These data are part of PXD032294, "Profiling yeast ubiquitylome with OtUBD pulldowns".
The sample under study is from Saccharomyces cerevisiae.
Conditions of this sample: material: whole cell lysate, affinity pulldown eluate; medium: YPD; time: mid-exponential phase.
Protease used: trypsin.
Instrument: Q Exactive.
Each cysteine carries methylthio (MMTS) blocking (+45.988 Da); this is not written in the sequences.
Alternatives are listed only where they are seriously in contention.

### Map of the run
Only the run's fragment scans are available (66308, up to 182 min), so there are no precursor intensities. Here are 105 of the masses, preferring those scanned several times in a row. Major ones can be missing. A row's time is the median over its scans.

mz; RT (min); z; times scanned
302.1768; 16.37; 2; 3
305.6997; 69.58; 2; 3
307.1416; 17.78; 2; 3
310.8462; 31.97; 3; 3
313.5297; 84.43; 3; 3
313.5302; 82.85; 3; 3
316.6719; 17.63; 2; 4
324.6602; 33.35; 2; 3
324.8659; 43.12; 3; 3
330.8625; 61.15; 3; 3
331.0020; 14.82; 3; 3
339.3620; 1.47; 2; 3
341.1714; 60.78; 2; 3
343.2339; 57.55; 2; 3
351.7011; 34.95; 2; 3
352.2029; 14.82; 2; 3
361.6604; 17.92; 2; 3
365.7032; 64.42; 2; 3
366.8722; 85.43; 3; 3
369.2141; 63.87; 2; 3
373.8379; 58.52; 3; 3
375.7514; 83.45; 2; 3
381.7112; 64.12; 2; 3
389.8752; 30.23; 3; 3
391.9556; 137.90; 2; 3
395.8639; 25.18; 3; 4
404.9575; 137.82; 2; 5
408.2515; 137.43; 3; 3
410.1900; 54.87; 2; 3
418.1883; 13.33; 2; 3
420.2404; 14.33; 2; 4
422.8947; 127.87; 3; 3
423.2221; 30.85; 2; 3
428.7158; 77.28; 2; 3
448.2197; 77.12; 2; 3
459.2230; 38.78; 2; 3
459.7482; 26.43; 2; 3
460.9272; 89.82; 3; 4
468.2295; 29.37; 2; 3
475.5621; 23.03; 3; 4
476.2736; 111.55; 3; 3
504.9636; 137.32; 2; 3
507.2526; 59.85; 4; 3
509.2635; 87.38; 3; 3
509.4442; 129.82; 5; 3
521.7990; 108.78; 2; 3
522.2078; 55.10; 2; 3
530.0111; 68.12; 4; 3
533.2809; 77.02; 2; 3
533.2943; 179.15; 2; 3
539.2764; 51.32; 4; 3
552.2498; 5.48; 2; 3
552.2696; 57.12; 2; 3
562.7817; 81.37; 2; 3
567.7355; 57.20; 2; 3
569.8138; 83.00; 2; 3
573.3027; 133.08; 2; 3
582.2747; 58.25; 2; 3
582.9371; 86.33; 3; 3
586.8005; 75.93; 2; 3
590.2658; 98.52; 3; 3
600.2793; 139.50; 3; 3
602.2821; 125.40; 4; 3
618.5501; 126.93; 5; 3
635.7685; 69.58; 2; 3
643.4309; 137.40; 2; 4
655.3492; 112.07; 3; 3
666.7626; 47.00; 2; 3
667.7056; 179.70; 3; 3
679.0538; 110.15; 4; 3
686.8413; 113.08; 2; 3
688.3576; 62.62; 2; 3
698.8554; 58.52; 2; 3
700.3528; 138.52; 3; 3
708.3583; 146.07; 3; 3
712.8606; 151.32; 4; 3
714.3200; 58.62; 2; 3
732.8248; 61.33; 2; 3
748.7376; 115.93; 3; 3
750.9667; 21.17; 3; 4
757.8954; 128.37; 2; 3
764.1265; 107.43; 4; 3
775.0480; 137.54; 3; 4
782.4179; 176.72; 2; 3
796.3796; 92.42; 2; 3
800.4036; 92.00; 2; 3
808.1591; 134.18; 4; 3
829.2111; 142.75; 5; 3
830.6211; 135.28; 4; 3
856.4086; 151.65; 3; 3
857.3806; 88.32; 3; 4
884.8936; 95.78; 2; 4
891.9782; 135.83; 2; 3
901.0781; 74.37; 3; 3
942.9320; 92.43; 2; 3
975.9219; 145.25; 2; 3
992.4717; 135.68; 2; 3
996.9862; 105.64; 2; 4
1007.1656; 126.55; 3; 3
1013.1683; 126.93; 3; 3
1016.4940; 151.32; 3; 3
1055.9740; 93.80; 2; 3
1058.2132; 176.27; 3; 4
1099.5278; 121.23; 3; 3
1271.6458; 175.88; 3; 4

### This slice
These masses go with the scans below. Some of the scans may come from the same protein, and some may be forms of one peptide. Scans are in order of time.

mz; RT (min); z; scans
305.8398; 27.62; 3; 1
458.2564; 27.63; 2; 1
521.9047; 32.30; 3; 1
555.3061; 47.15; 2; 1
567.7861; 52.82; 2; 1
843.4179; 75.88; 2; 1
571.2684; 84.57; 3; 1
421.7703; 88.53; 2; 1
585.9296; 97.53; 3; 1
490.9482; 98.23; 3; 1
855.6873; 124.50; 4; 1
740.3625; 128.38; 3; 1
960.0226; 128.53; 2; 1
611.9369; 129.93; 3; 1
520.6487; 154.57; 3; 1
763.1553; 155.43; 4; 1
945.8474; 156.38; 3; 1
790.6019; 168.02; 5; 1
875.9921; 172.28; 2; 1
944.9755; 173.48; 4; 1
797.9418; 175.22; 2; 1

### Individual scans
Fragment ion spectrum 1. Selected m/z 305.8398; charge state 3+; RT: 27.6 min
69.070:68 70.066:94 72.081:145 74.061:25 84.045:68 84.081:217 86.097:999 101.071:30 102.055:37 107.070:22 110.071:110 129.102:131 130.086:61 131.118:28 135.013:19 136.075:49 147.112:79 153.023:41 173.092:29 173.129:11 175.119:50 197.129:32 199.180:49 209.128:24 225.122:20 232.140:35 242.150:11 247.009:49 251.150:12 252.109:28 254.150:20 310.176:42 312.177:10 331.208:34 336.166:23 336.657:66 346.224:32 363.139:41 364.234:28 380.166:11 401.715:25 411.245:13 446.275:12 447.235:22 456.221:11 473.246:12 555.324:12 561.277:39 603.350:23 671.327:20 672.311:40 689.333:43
Peak labels: 147.112: y1 +K; 74.061: y1^2; 310.176: y2 +Y; 447.235: y3 +H; 561.277: y4 +N; 689.333: y5 +Q; 401.715: y6^2 +I; 129.102: y1-H2O; 130.086: y1-NH3; 672.311: y5-NH3; 336.657: y5-NH3^2; 199.180: a2; 242.150: internal IQ; 252.109: internal NH; 380.166: internal QNH; 84.045: immonium Q-NH3; 84.081: immonium K-NH3; 86.097: immonium L/I; 101.071: immonium Q; 110.071: immonium H; 136.075: immonium Y
Peptide call: IIQNHYK [almost certain]

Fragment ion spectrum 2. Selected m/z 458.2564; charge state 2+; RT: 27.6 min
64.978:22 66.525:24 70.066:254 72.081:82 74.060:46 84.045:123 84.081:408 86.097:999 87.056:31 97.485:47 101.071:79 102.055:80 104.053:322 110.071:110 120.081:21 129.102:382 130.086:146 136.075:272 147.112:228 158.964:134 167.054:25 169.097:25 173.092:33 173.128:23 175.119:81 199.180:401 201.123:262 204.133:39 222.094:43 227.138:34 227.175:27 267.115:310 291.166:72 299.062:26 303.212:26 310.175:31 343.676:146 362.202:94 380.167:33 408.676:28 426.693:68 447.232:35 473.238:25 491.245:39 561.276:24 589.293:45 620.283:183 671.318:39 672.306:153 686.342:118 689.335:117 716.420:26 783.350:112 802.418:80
The same neutral mass as scan 1, in a different charge state and at about the same time. Recurring here: that scan's y1, y2, y3, y4 and y5.
Peak labels: 147.112: y1 +K; 310.175: y2 +Y; 447.232: y3 +H; 561.276: y4 +N; 689.335: y5 +Q; 802.418: y6 +I; 227.175: b2 +II; 129.102: y1-H2O; 130.086: y1-NH3; 672.306: y5-NH3; 199.180: a2; 380.167: internal QNH; 84.045: immonium Q-NH3; 84.081: immonium K-NH3; 86.097: immonium L/I; 87.056: immonium N; 101.071: immonium Q; 110.071: immonium H; 136.075: immonium Y
Peptide call: IIQNHYK [almost certain]
Another precursor seems to contribute: MYEEASGK, charge 2, m/z 457.70; its peaks: 204.133: y2; 291.166: y3; 362.202: y4; 491.245: y5; 620.283: y6; 783.350: y7

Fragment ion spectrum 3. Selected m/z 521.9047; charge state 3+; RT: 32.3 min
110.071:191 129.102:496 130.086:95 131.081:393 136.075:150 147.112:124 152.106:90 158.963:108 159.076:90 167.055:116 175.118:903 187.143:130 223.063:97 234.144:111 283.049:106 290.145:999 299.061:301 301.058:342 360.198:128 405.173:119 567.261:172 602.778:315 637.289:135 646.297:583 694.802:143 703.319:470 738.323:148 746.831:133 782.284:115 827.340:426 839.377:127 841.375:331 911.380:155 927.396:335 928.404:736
Peak labels: 175.118: y1 +R; 290.145: y2 +D; 405.173: y3 +D; 567.261: y9^2; 602.778: y10^2 +A; 646.297: y11^2 +S; 703.319: y12^2 +N; 746.831: y13^2 +S; 159.076: b2 +AS; 637.289: y11-H2O^2; 694.802: y12-NH3^2; 738.323: y13-NH3^2; 131.081: a2
Peptide call: ASNSASREDQLDDR [almost certain]

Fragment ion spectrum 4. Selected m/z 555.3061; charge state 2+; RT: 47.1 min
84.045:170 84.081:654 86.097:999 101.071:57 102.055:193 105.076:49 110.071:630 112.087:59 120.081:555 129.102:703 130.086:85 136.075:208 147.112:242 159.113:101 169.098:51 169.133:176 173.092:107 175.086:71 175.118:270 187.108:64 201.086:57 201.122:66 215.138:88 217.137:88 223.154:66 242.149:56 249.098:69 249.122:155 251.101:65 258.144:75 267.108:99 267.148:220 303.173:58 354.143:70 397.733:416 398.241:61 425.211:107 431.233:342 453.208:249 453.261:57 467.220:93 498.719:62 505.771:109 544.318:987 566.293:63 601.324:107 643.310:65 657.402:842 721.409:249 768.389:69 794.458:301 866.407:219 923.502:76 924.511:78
Peak labels: 175.118: y1 +R; 303.173: y2 +Q; 431.233: y3 +Q; 544.318: y4 +L; 657.402: y5 +I; 794.458: y6 +H; 397.733: y6^2; 923.502: y7 +E; 505.771: y8^2 +S; 187.108: b2 +VS; 453.208: b4 +EH; 566.293: b5 +I; 169.098: b2-H2O; 159.113: a2; 425.211: a4; 242.149: internal LQ; 249.098: internal EH-H2O; 267.108: internal EH; 467.220: internal SEHI; 84.045: immonium E-H2O; 86.097: immonium L/I; 101.071: immonium Q; 102.055: immonium E; 110.071: immonium H; 112.087: immonium R-NH3; 924.511: y7 iso1
Peptide call: VSEHILQQR [almost certain]

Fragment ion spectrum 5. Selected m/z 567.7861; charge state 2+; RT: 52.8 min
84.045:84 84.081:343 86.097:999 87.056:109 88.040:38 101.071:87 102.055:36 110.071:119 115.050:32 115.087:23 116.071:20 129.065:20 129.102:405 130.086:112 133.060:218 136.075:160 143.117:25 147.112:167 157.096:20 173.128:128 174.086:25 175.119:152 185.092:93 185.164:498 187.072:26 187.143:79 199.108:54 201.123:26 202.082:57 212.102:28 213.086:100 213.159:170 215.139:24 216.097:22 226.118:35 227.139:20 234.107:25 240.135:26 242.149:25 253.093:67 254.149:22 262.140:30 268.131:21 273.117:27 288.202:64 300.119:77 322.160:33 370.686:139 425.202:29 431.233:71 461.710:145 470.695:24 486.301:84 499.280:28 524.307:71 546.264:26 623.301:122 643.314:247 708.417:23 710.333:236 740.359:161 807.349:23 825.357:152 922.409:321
Peak labels: 147.112: y1 +K; 262.140: y2 +D; 425.202: y3 +Y; 623.301: y5 +PT; 710.333: y6 +S; 825.357: y7 +D; 922.409: y8 +P; 461.710: y8^2; 213.159: b2 +IV; 129.102: y1-H2O; 130.086: y1-NH3; 807.349: y7-H2O; 185.164: a2; 157.096: internal SP-CO; 185.092: internal SP; 199.108: internal PT; 213.086: internal PD; 300.119: internal PDS; 84.081: immonium K-NH3; 86.097: immonium L/I; 88.040: immonium D; 136.075: immonium Y
Peptide call: IVPDSPTYDK [almost certain]

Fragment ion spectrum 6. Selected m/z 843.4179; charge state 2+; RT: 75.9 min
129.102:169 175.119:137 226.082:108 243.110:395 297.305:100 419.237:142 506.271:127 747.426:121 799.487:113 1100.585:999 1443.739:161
Peak labels: 175.119: y1 +R; 419.237: y3 +PF; 506.271: y4 +S; 747.426: y6 +QL; 1100.585: y9 +PQQ; 1443.739: y12 +SQQ; 243.110: b2 +NQ; 226.082: b2-NH3
Peptide call: NQSQQPQQQLSPFR [highly likely]

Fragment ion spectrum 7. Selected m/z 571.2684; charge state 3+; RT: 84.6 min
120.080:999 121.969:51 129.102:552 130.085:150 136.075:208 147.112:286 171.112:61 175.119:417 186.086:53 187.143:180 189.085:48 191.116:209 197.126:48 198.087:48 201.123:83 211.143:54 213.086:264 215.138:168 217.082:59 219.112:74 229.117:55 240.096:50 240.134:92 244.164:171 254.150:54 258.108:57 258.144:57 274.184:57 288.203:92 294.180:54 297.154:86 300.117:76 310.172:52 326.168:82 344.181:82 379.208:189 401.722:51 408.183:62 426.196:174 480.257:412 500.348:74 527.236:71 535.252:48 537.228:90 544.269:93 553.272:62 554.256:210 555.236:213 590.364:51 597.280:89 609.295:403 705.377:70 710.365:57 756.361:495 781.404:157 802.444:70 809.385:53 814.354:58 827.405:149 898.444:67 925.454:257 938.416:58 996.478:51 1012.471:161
Peak labels: 175.119: y1 +R; 379.208: y3 +GF; 480.257: y4 +T; 609.295: y5 +E; 756.361: y6 +F; 827.405: y7 +A; 898.444: y8 +A; 258.144: b2 +EK; 814.354: b7; 809.385: y7-H2O; 240.134: b2-H2O; 938.416: b9-H2O; 258.108: internal DAA; 300.117: internal SPD; 120.080: immonium F
Peptide call: EKQESPDAAFETGFR [almost certain]

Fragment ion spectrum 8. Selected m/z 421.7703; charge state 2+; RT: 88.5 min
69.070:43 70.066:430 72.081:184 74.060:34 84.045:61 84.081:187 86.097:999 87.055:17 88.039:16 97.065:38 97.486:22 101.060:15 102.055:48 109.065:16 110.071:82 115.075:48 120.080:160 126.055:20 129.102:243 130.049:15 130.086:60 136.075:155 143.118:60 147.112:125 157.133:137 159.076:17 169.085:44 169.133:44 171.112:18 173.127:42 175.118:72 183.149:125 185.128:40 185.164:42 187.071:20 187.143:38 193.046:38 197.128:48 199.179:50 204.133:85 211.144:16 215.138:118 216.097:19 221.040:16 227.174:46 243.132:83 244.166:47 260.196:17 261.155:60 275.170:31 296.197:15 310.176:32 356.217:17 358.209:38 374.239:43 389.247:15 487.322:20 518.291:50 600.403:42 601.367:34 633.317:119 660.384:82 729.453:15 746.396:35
Peak labels: 147.112: y1 +K; 261.155: y2 +N; 374.239: y3 +L; 487.322: y4 +L; 244.166: y4^2; 600.403: y5 +I; 729.453: y6 +E; 243.132: b2 +IE; 356.217: b3 +I; 129.102: y1-H2O; 130.086: y1-NH3; 215.138: a2; 84.045: immonium E-H2O; 84.081: immonium K-NH3; 86.097: immonium L/I; 87.055: immonium N; 102.055: immonium E
Peptide call: IEILLNK [more likely than not]; IEIILNK [less likely]
These differ only by I and L, which have the same mass.

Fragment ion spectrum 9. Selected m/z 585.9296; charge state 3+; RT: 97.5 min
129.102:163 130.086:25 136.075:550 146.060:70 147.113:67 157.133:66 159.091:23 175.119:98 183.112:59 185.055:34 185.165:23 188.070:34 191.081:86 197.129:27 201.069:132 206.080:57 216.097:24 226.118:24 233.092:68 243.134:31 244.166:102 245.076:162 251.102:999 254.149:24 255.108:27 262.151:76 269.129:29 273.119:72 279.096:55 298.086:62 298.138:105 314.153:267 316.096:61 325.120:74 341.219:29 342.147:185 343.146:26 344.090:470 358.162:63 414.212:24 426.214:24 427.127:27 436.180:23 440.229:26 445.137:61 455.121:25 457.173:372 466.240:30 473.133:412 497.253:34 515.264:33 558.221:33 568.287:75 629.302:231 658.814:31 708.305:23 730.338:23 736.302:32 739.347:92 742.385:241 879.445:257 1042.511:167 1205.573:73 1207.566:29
Peak labels: 175.119: y1 +R; 466.240: y3 +QY; 629.302: y4 +Y; 742.385: y5 +I; 879.445: y6 +H; 440.229: y6^2; 1042.511: y7 +Y; 1205.573: y8 +Y; 739.347: y11^2 +GSQ; 279.096: b2 +DY; 730.338: y11-H2O^2; 251.102: a2; 216.097: internal SQ; 255.108: internal GSQ-H2O; 273.119: internal GSQ; 414.212: internal YHI; 436.180: internal YGSQ; 136.075: immonium Y
Peptide call: DYGSQYYHIYQYR [almost certain]

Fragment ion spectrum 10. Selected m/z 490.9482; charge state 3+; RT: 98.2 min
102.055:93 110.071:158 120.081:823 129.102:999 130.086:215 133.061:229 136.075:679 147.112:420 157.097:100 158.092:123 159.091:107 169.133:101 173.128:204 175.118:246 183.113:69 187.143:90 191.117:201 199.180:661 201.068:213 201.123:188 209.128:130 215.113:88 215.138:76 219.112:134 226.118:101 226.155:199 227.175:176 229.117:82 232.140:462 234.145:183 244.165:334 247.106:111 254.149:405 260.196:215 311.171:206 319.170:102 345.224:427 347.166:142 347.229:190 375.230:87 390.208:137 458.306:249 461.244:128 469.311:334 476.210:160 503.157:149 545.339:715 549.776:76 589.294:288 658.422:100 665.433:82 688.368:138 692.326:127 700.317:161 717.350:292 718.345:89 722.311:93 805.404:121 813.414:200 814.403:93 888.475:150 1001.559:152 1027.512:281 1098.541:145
Peak labels: 175.118: y1 +R; 232.140: y2 +G; 345.224: y3 +I; 458.306: y4 +L; 545.339: y5 +S; 658.422: y6 +I; 888.475: y8 +DD; 1001.559: y9 +I; 813.414: b7; 158.092: y1-NH3; 215.113: y2-NH3
Peptide call: INNKIDDISLIGR [almost certain]

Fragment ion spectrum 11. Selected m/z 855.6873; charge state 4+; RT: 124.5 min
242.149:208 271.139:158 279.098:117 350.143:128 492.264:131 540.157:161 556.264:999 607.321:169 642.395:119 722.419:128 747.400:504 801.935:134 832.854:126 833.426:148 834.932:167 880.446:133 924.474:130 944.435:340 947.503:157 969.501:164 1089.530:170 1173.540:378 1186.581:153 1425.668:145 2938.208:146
Peak labels: none made
Peptide call: unknown

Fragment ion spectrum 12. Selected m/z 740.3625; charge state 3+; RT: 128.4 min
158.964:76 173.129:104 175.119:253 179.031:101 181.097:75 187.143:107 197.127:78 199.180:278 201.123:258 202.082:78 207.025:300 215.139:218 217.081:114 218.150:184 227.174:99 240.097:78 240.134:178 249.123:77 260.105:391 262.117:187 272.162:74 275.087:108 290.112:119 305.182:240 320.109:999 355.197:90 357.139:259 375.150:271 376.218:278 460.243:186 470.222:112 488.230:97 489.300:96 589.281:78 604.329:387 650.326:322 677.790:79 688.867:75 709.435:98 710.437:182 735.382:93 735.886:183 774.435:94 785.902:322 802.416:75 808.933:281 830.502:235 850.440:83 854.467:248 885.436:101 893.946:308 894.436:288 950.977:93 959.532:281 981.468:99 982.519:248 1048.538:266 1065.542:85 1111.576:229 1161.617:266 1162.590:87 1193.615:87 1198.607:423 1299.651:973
Peak labels: 218.150: y2 +AK; 305.182: y3 +S; 376.218: y4 +A; 489.300: y5 +I; 604.329: y6 +D; 854.467: y8 +IH; 982.519: y9 +Q; 1111.576: y10 +E; 1198.607: y11 +S; 1299.651: y12 +T; 650.326: y12^2; 735.382: y14^2 +GI; 785.902: y15^2 +T; 893.946: y17^2 +SE; 207.025: b2 +GC; 320.109: b3 +I; 201.123: y2-NH3; 885.436: y17-NH3^2; 179.031: a2; 187.143: internal IT-CO; 197.127: internal IT-H2O; 199.180: internal II-CO; 215.139: internal IT; 217.081: internal SE; 227.174: internal II; 272.162: internal TGI; 375.150: internal SETG
Peptide call: GCIISETGITSEQIHDIASAK [almost certain]

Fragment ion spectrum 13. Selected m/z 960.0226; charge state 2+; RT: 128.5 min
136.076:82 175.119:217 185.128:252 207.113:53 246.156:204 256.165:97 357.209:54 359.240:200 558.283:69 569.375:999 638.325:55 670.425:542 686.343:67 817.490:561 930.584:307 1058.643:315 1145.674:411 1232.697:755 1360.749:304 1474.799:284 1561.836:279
Peak labels: none made
Peptide call: unassigned

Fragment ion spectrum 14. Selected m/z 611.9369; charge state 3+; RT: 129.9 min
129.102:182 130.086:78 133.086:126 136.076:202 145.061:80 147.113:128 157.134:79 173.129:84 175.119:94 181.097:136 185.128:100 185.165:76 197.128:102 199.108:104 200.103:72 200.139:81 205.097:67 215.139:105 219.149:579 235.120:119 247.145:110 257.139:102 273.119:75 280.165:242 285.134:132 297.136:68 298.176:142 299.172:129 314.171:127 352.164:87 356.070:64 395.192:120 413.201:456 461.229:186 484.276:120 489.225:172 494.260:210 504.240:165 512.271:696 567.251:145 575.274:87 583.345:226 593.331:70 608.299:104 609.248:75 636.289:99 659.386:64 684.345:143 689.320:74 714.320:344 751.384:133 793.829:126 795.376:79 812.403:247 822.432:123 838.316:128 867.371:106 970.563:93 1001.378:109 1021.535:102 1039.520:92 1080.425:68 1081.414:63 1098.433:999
Peak labels: 147.113: y1 +K; 504.240: y6; 575.274: y7 +A; 689.320: y8 +N; 838.316: y9 +C; 1001.378: y10 +Y; 1098.433: y11 +P; 793.829: y15^2; 867.371: y16^2 +F; 247.145: b2 +VF; 129.102: y1-H2O; 130.086: y1-NH3; 1080.425: y11-H2O; 1081.414: y11-NH3; 609.248: y12-H2O^2; 219.149: a2; 352.164: internal FGF; 489.225: internal GFFH; 136.076: immonium Y
Peptide call: VFGFFHPYCNAGGGGEK selected as M+1 [almost certain]

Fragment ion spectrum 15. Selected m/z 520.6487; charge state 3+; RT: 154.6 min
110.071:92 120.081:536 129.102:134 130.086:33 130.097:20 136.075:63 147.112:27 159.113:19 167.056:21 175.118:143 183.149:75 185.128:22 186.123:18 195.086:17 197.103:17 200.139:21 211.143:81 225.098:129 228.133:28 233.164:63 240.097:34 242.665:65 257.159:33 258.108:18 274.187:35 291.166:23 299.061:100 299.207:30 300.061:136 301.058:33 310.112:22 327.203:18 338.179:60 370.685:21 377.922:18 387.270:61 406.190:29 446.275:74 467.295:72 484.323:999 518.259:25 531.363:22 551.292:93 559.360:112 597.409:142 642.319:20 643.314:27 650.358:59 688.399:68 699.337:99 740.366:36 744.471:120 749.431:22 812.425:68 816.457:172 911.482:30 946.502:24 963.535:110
Peak labels: 175.118: y1 +R; 274.187: y2 +V; 387.270: y3 +I; 484.323: y4 +P; 242.665: y4^2; 597.409: y5 +L; 744.471: y6 +F; 200.139: b2 +KA; 299.207: b3 +V; 446.275: b4 +F; 559.360: b5 +I; 688.399: b6 +E; 816.457: b7 +Q; 963.535: b8 +F; 257.159: y2-NH3; 467.295: y4-NH3; 946.502: b8-NH3; 531.363: a5; 183.149: internal LP-CO; 211.143: internal LP; 240.097: internal EQ-H2O; 258.108: internal EQ; 518.259: internal FIEQ; 120.081: immonium F
Peptide call: KAVFIEQFLPIVR [almost certain]

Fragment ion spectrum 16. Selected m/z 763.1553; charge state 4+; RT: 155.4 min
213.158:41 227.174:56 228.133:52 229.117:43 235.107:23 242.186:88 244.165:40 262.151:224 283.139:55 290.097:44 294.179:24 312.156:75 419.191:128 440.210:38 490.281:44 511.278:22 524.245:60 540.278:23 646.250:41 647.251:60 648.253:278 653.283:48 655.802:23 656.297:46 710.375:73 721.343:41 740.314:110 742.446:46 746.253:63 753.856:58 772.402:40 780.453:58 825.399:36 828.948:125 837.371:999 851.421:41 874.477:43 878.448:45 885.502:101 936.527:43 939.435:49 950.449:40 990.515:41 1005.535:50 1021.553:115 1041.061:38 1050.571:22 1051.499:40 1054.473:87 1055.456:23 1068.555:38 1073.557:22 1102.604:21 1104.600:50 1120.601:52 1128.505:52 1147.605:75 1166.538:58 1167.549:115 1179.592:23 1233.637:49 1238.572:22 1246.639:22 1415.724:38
Peak labels: 262.151: y2 +SR; 524.245: y4 +FD; 653.283: y5 +E; 740.314: y6 +S; 837.371: y7 +P; 419.191: y7^2; 950.449: y8 +L; 1051.499: y9 +T; 1166.538: y10 +D; 878.448: y15^2; 242.186: b2 +LK; 780.453: b7; 772.402: b14^2; 828.948: b15^2 +L; 885.502: b16^2 +I; 1041.061: b19-H2O^2; 213.158: internal LV; 227.174: internal LI; 229.117: internal DL; 440.210: internal PNDL; 1167.549: y10 iso1
Peptide call: LKPNDLVGVNKDSYLILDTLPSEFDSR selected as M+1 [almost certain]

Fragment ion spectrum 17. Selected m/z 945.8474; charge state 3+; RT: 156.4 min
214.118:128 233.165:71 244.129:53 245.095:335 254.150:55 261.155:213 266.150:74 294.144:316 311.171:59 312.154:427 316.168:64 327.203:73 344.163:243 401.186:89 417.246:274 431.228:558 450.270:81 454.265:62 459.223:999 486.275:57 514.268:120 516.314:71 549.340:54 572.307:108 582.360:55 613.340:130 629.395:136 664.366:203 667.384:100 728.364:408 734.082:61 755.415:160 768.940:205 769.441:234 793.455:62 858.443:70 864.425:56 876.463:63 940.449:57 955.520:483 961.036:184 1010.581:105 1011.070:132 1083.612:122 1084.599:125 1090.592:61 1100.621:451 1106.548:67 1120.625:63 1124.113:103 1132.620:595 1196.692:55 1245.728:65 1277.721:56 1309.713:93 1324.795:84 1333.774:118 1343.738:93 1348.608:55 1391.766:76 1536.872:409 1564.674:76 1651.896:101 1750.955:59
Peak labels: 261.155: y2 +NK; 417.246: y4 +GV; 516.314: y5 +V; 629.395: y6 +L; 955.520: y9 +PND; 1083.612: y10 +K; 1196.692: y11 +L; 1324.795: y12 +K; 1536.872: y14 +PD; 768.940: y14^2; 1651.896: y15 +D; 1750.955: y16 +V; 961.036: y18^2 +GL; 1010.581: y19^2 +V; 1132.620: y21^2 +PM(+15.99); 312.154: b3 +(-17.03)-QTV; 459.223: b4 +F; 572.307: b5 +L; 244.129: y2-NH3; 1100.621: y21-CH4SO^2; 1124.113: y21-NH3^2; 294.144: b3-H2O; 431.228: a4; 214.118: internal VN; 245.095: internal PM(+15.99); 344.163: internal PM(+15.99)V; 401.186: internal PM(+15.99)VG; 454.265: internal PDKL; 514.268: internal PM(+15.99)VGL; 582.360: internal PDKLK; 613.340: internal PM(+15.99)VGLV; 769.441: y14^2 iso1
Peptide call: (-17.03)-QTVFLPM(+15.99)VGLVDPDKLKPNDLVGVNK [almost certain]

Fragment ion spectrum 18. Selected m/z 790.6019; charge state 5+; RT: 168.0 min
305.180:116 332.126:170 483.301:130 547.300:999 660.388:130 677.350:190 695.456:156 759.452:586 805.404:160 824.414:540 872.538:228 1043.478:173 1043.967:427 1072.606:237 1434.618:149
Peak labels: 547.300: y4; 660.388: y5 +L; 759.452: y6 +V; 872.538: y7 +I; 1072.606: y9 +EA; 332.126: b3 +AME; 483.301: y4-CH4SO; 695.456: y6-CH4SO
Peptide call: AMEVDEKPTETYSDVGGLDKQIEELVEAIVLPM(+15.99)KR [about even]

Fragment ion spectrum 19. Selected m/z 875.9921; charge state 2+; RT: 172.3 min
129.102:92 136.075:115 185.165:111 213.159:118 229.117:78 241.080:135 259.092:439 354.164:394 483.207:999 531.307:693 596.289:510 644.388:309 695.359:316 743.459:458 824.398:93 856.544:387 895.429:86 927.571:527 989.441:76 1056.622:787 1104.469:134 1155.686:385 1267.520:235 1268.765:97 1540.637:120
Peak labels: 531.307: y4; 644.388: y5 +L; 743.459: y6 +V; 856.544: y7 +I; 927.571: y8 +A; 1056.622: y9 +E; 1155.686: y10 +V; 1268.765: y11 +L; 354.164: b3 +(-17.03)-QIE; 483.207: b4 +E; 596.289: b5 +L; 695.359: b6 +V; 824.398: b7 +E; 895.429: b8 +A; 185.165: internal LV-CO; 213.159: internal LV; 229.117: internal VE; 241.080: internal EE-H2O; 259.092: internal EE
Peptide call: (-17.03)-QIEELVEAIVLPMKR [almost certain]

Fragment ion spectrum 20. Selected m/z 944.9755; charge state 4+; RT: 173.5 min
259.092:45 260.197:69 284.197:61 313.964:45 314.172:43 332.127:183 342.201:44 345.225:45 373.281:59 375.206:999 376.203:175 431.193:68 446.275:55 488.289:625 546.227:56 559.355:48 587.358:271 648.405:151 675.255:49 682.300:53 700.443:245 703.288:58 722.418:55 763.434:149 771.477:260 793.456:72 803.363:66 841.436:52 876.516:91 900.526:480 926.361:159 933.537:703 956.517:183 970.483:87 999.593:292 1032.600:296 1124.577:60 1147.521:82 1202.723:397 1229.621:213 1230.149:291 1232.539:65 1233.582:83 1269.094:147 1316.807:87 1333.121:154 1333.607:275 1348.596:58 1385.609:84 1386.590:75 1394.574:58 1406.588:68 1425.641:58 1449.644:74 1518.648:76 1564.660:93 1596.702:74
Peak labels: 375.206: y3 +PMK; 488.289: y4 +L; 587.358: y5 +V; 700.443: y6 +I; 771.477: y7 +A; 900.526: y8 +E; 999.593: y9 +V; 332.127: b3 +AME; 431.193: b4 +V; 546.227: b5 +D; 675.255: b6 +E; 803.363: b7 +K; 1596.702: b14; 1147.521: b21^2; 1333.121: b24^2 +IEE; 259.092: internal EE; 284.197: internal AIV; 314.172: internal EAI; 342.201: internal ELV
Peptide call: AMEVDEKPTETYSDVGGLDKQIEELVEAIVLPMK [highly likely]

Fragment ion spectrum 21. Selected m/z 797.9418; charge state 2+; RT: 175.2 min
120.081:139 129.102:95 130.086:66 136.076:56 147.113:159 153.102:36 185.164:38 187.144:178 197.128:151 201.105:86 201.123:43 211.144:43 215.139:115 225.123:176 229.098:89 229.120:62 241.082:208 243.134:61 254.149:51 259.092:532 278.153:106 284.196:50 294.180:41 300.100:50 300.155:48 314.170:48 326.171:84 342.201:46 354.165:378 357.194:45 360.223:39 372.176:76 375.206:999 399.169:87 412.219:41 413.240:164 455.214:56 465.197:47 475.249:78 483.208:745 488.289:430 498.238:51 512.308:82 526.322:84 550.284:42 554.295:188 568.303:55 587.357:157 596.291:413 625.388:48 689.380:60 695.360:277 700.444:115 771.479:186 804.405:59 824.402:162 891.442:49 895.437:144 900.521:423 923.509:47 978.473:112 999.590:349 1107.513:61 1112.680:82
Against scan 19, this peptide measures about 156.10 Da lighter. Recurring here: scan 19's b3, b4, b5, b6, b7 and b8. Moved by the same mass: that scan's y4 to 375.206 (y3 here), y5 to 488.289 (y4 here), y6 to 587.357 (y5 here), y7 to 700.444 (y6 here), y8 to 771.479 (y7 here).
Peak labels: 147.113: y1 +K; 278.153: y2 +M; 375.206: y3 +P; 488.289: y4 +L; 587.357: y5 +V; 700.444: y6 +I; 771.479: y7 +A; 900.521: y8 +E; 999.590: y9 +V; 1112.680: y10 +L; 225.123: b2 +(-17.03)-QI; 354.165: b3 +E; 483.208: b4 +E; 596.291: b5 +L; 695.360: b6 +V; 824.402: b7 +E; 895.437: b8 +A; 129.102: y1-H2O; 130.086: y1-NH3; 357.194: y3-H2O; 465.197: b4-H2O; 197.128: a2; 326.171: a3; 455.214: a4; 201.105: internal PM-CO; 211.144: internal LP; 215.139: internal IE-CO; 229.098: internal PM; 241.082: internal EE-H2O; 243.134: internal IE; 259.092: internal EE; 284.196: internal AIV; 300.155: internal VEA; 314.170: internal EAI; 342.201: internal ELV; 372.176: internal IEE; 413.240: internal LVEA
Peptide call: (-17.03)-QIEELVEAIVLPMK [almost certain]

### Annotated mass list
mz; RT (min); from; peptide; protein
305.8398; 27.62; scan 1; IIQNHYK; POL12
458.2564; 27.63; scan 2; IIQNHYK; POL12
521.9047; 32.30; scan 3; ASNSASREDQLDDR; LEO1
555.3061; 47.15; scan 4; VSEHILQQR; POL12
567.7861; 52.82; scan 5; IVPDSPTYDK; POL12
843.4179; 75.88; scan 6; NQSQQPQQQLSPFR; SSD1
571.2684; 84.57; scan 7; EKQESPDAAFETGFR; LEO1
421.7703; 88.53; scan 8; IEILLNK (I or L uncertain); ALG11 (or a close relative)
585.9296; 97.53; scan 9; DYGSQYYHIYQYR; POL31
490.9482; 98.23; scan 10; INNKIDDISLIGR; POL31
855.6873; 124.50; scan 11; not assigned; -
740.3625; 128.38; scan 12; GCIISETGITSEQIHDIASAK; GDH3
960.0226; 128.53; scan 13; not assigned; -
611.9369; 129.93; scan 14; VFGFFHPYCNAGGGGEK selected as M+1; ALG11
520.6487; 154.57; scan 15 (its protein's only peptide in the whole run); KAVFIEQFLPIVR; IPI1 (rests on one peptide)
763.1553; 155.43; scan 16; LKPNDLVGVNKDSYLILDTLPSEFDSR selected as M+1; RPT5
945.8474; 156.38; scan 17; (-17.03)-QTVFLPM(+15.99)VGLVDPDKLKPNDLVGVNK; RPT5
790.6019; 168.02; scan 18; AMEVDEKPTETYSDVGGLDKQIEELVEAIVLPM(+15.99)KR (uncertain); RPT5, if the peptide is right
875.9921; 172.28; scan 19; (-17.03)-QIEELVEAIVLPMKR; RPT5
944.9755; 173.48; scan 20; AMEVDEKPTETYSDVGGLDKQIEELVEAIVLPMK; RPT5
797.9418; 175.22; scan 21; (-17.03)-QIEELVEAIVLPMK; RPT5

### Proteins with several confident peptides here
- Scans 1, 2, 4 and 5: 3 peptides of DNA polymerase alpha subunit B (POL12, P38121). These scans cover residues 271-277, 300-309 and 560-568 of its 705 residues.
- Scans 3 and 7: 2 peptides of RNA polymerase-associated protein LEO1 (LEO1, P38439). These scans cover residues 197-210 and 354-368 of its 464 residues.
- Scans 8 and 14: 2 peptides of GDP-Man:Man(3)GlcNAc(2)-PP-Dol alpha-1,2-mannosyltransferase (ALG11, P53954). These scans cover residues 73-89 and 388-394 of its 548 residues. 1 of the peptides could also come from a close relative.
- Scans 9 and 10: 2 peptides of DNA polymerase delta small subunit (POL31, P46957). These scans cover residues 48-60 and 244-256 of its 487 residues.
- Scans 16, 17, 19, 20 and 21: 5 peptides of 26S proteasome regulatory subunit 6A (RPT5, P33297). These scans cover residues 125-166 and 169-203 of its 434 residues. Scan 18 may belong here too.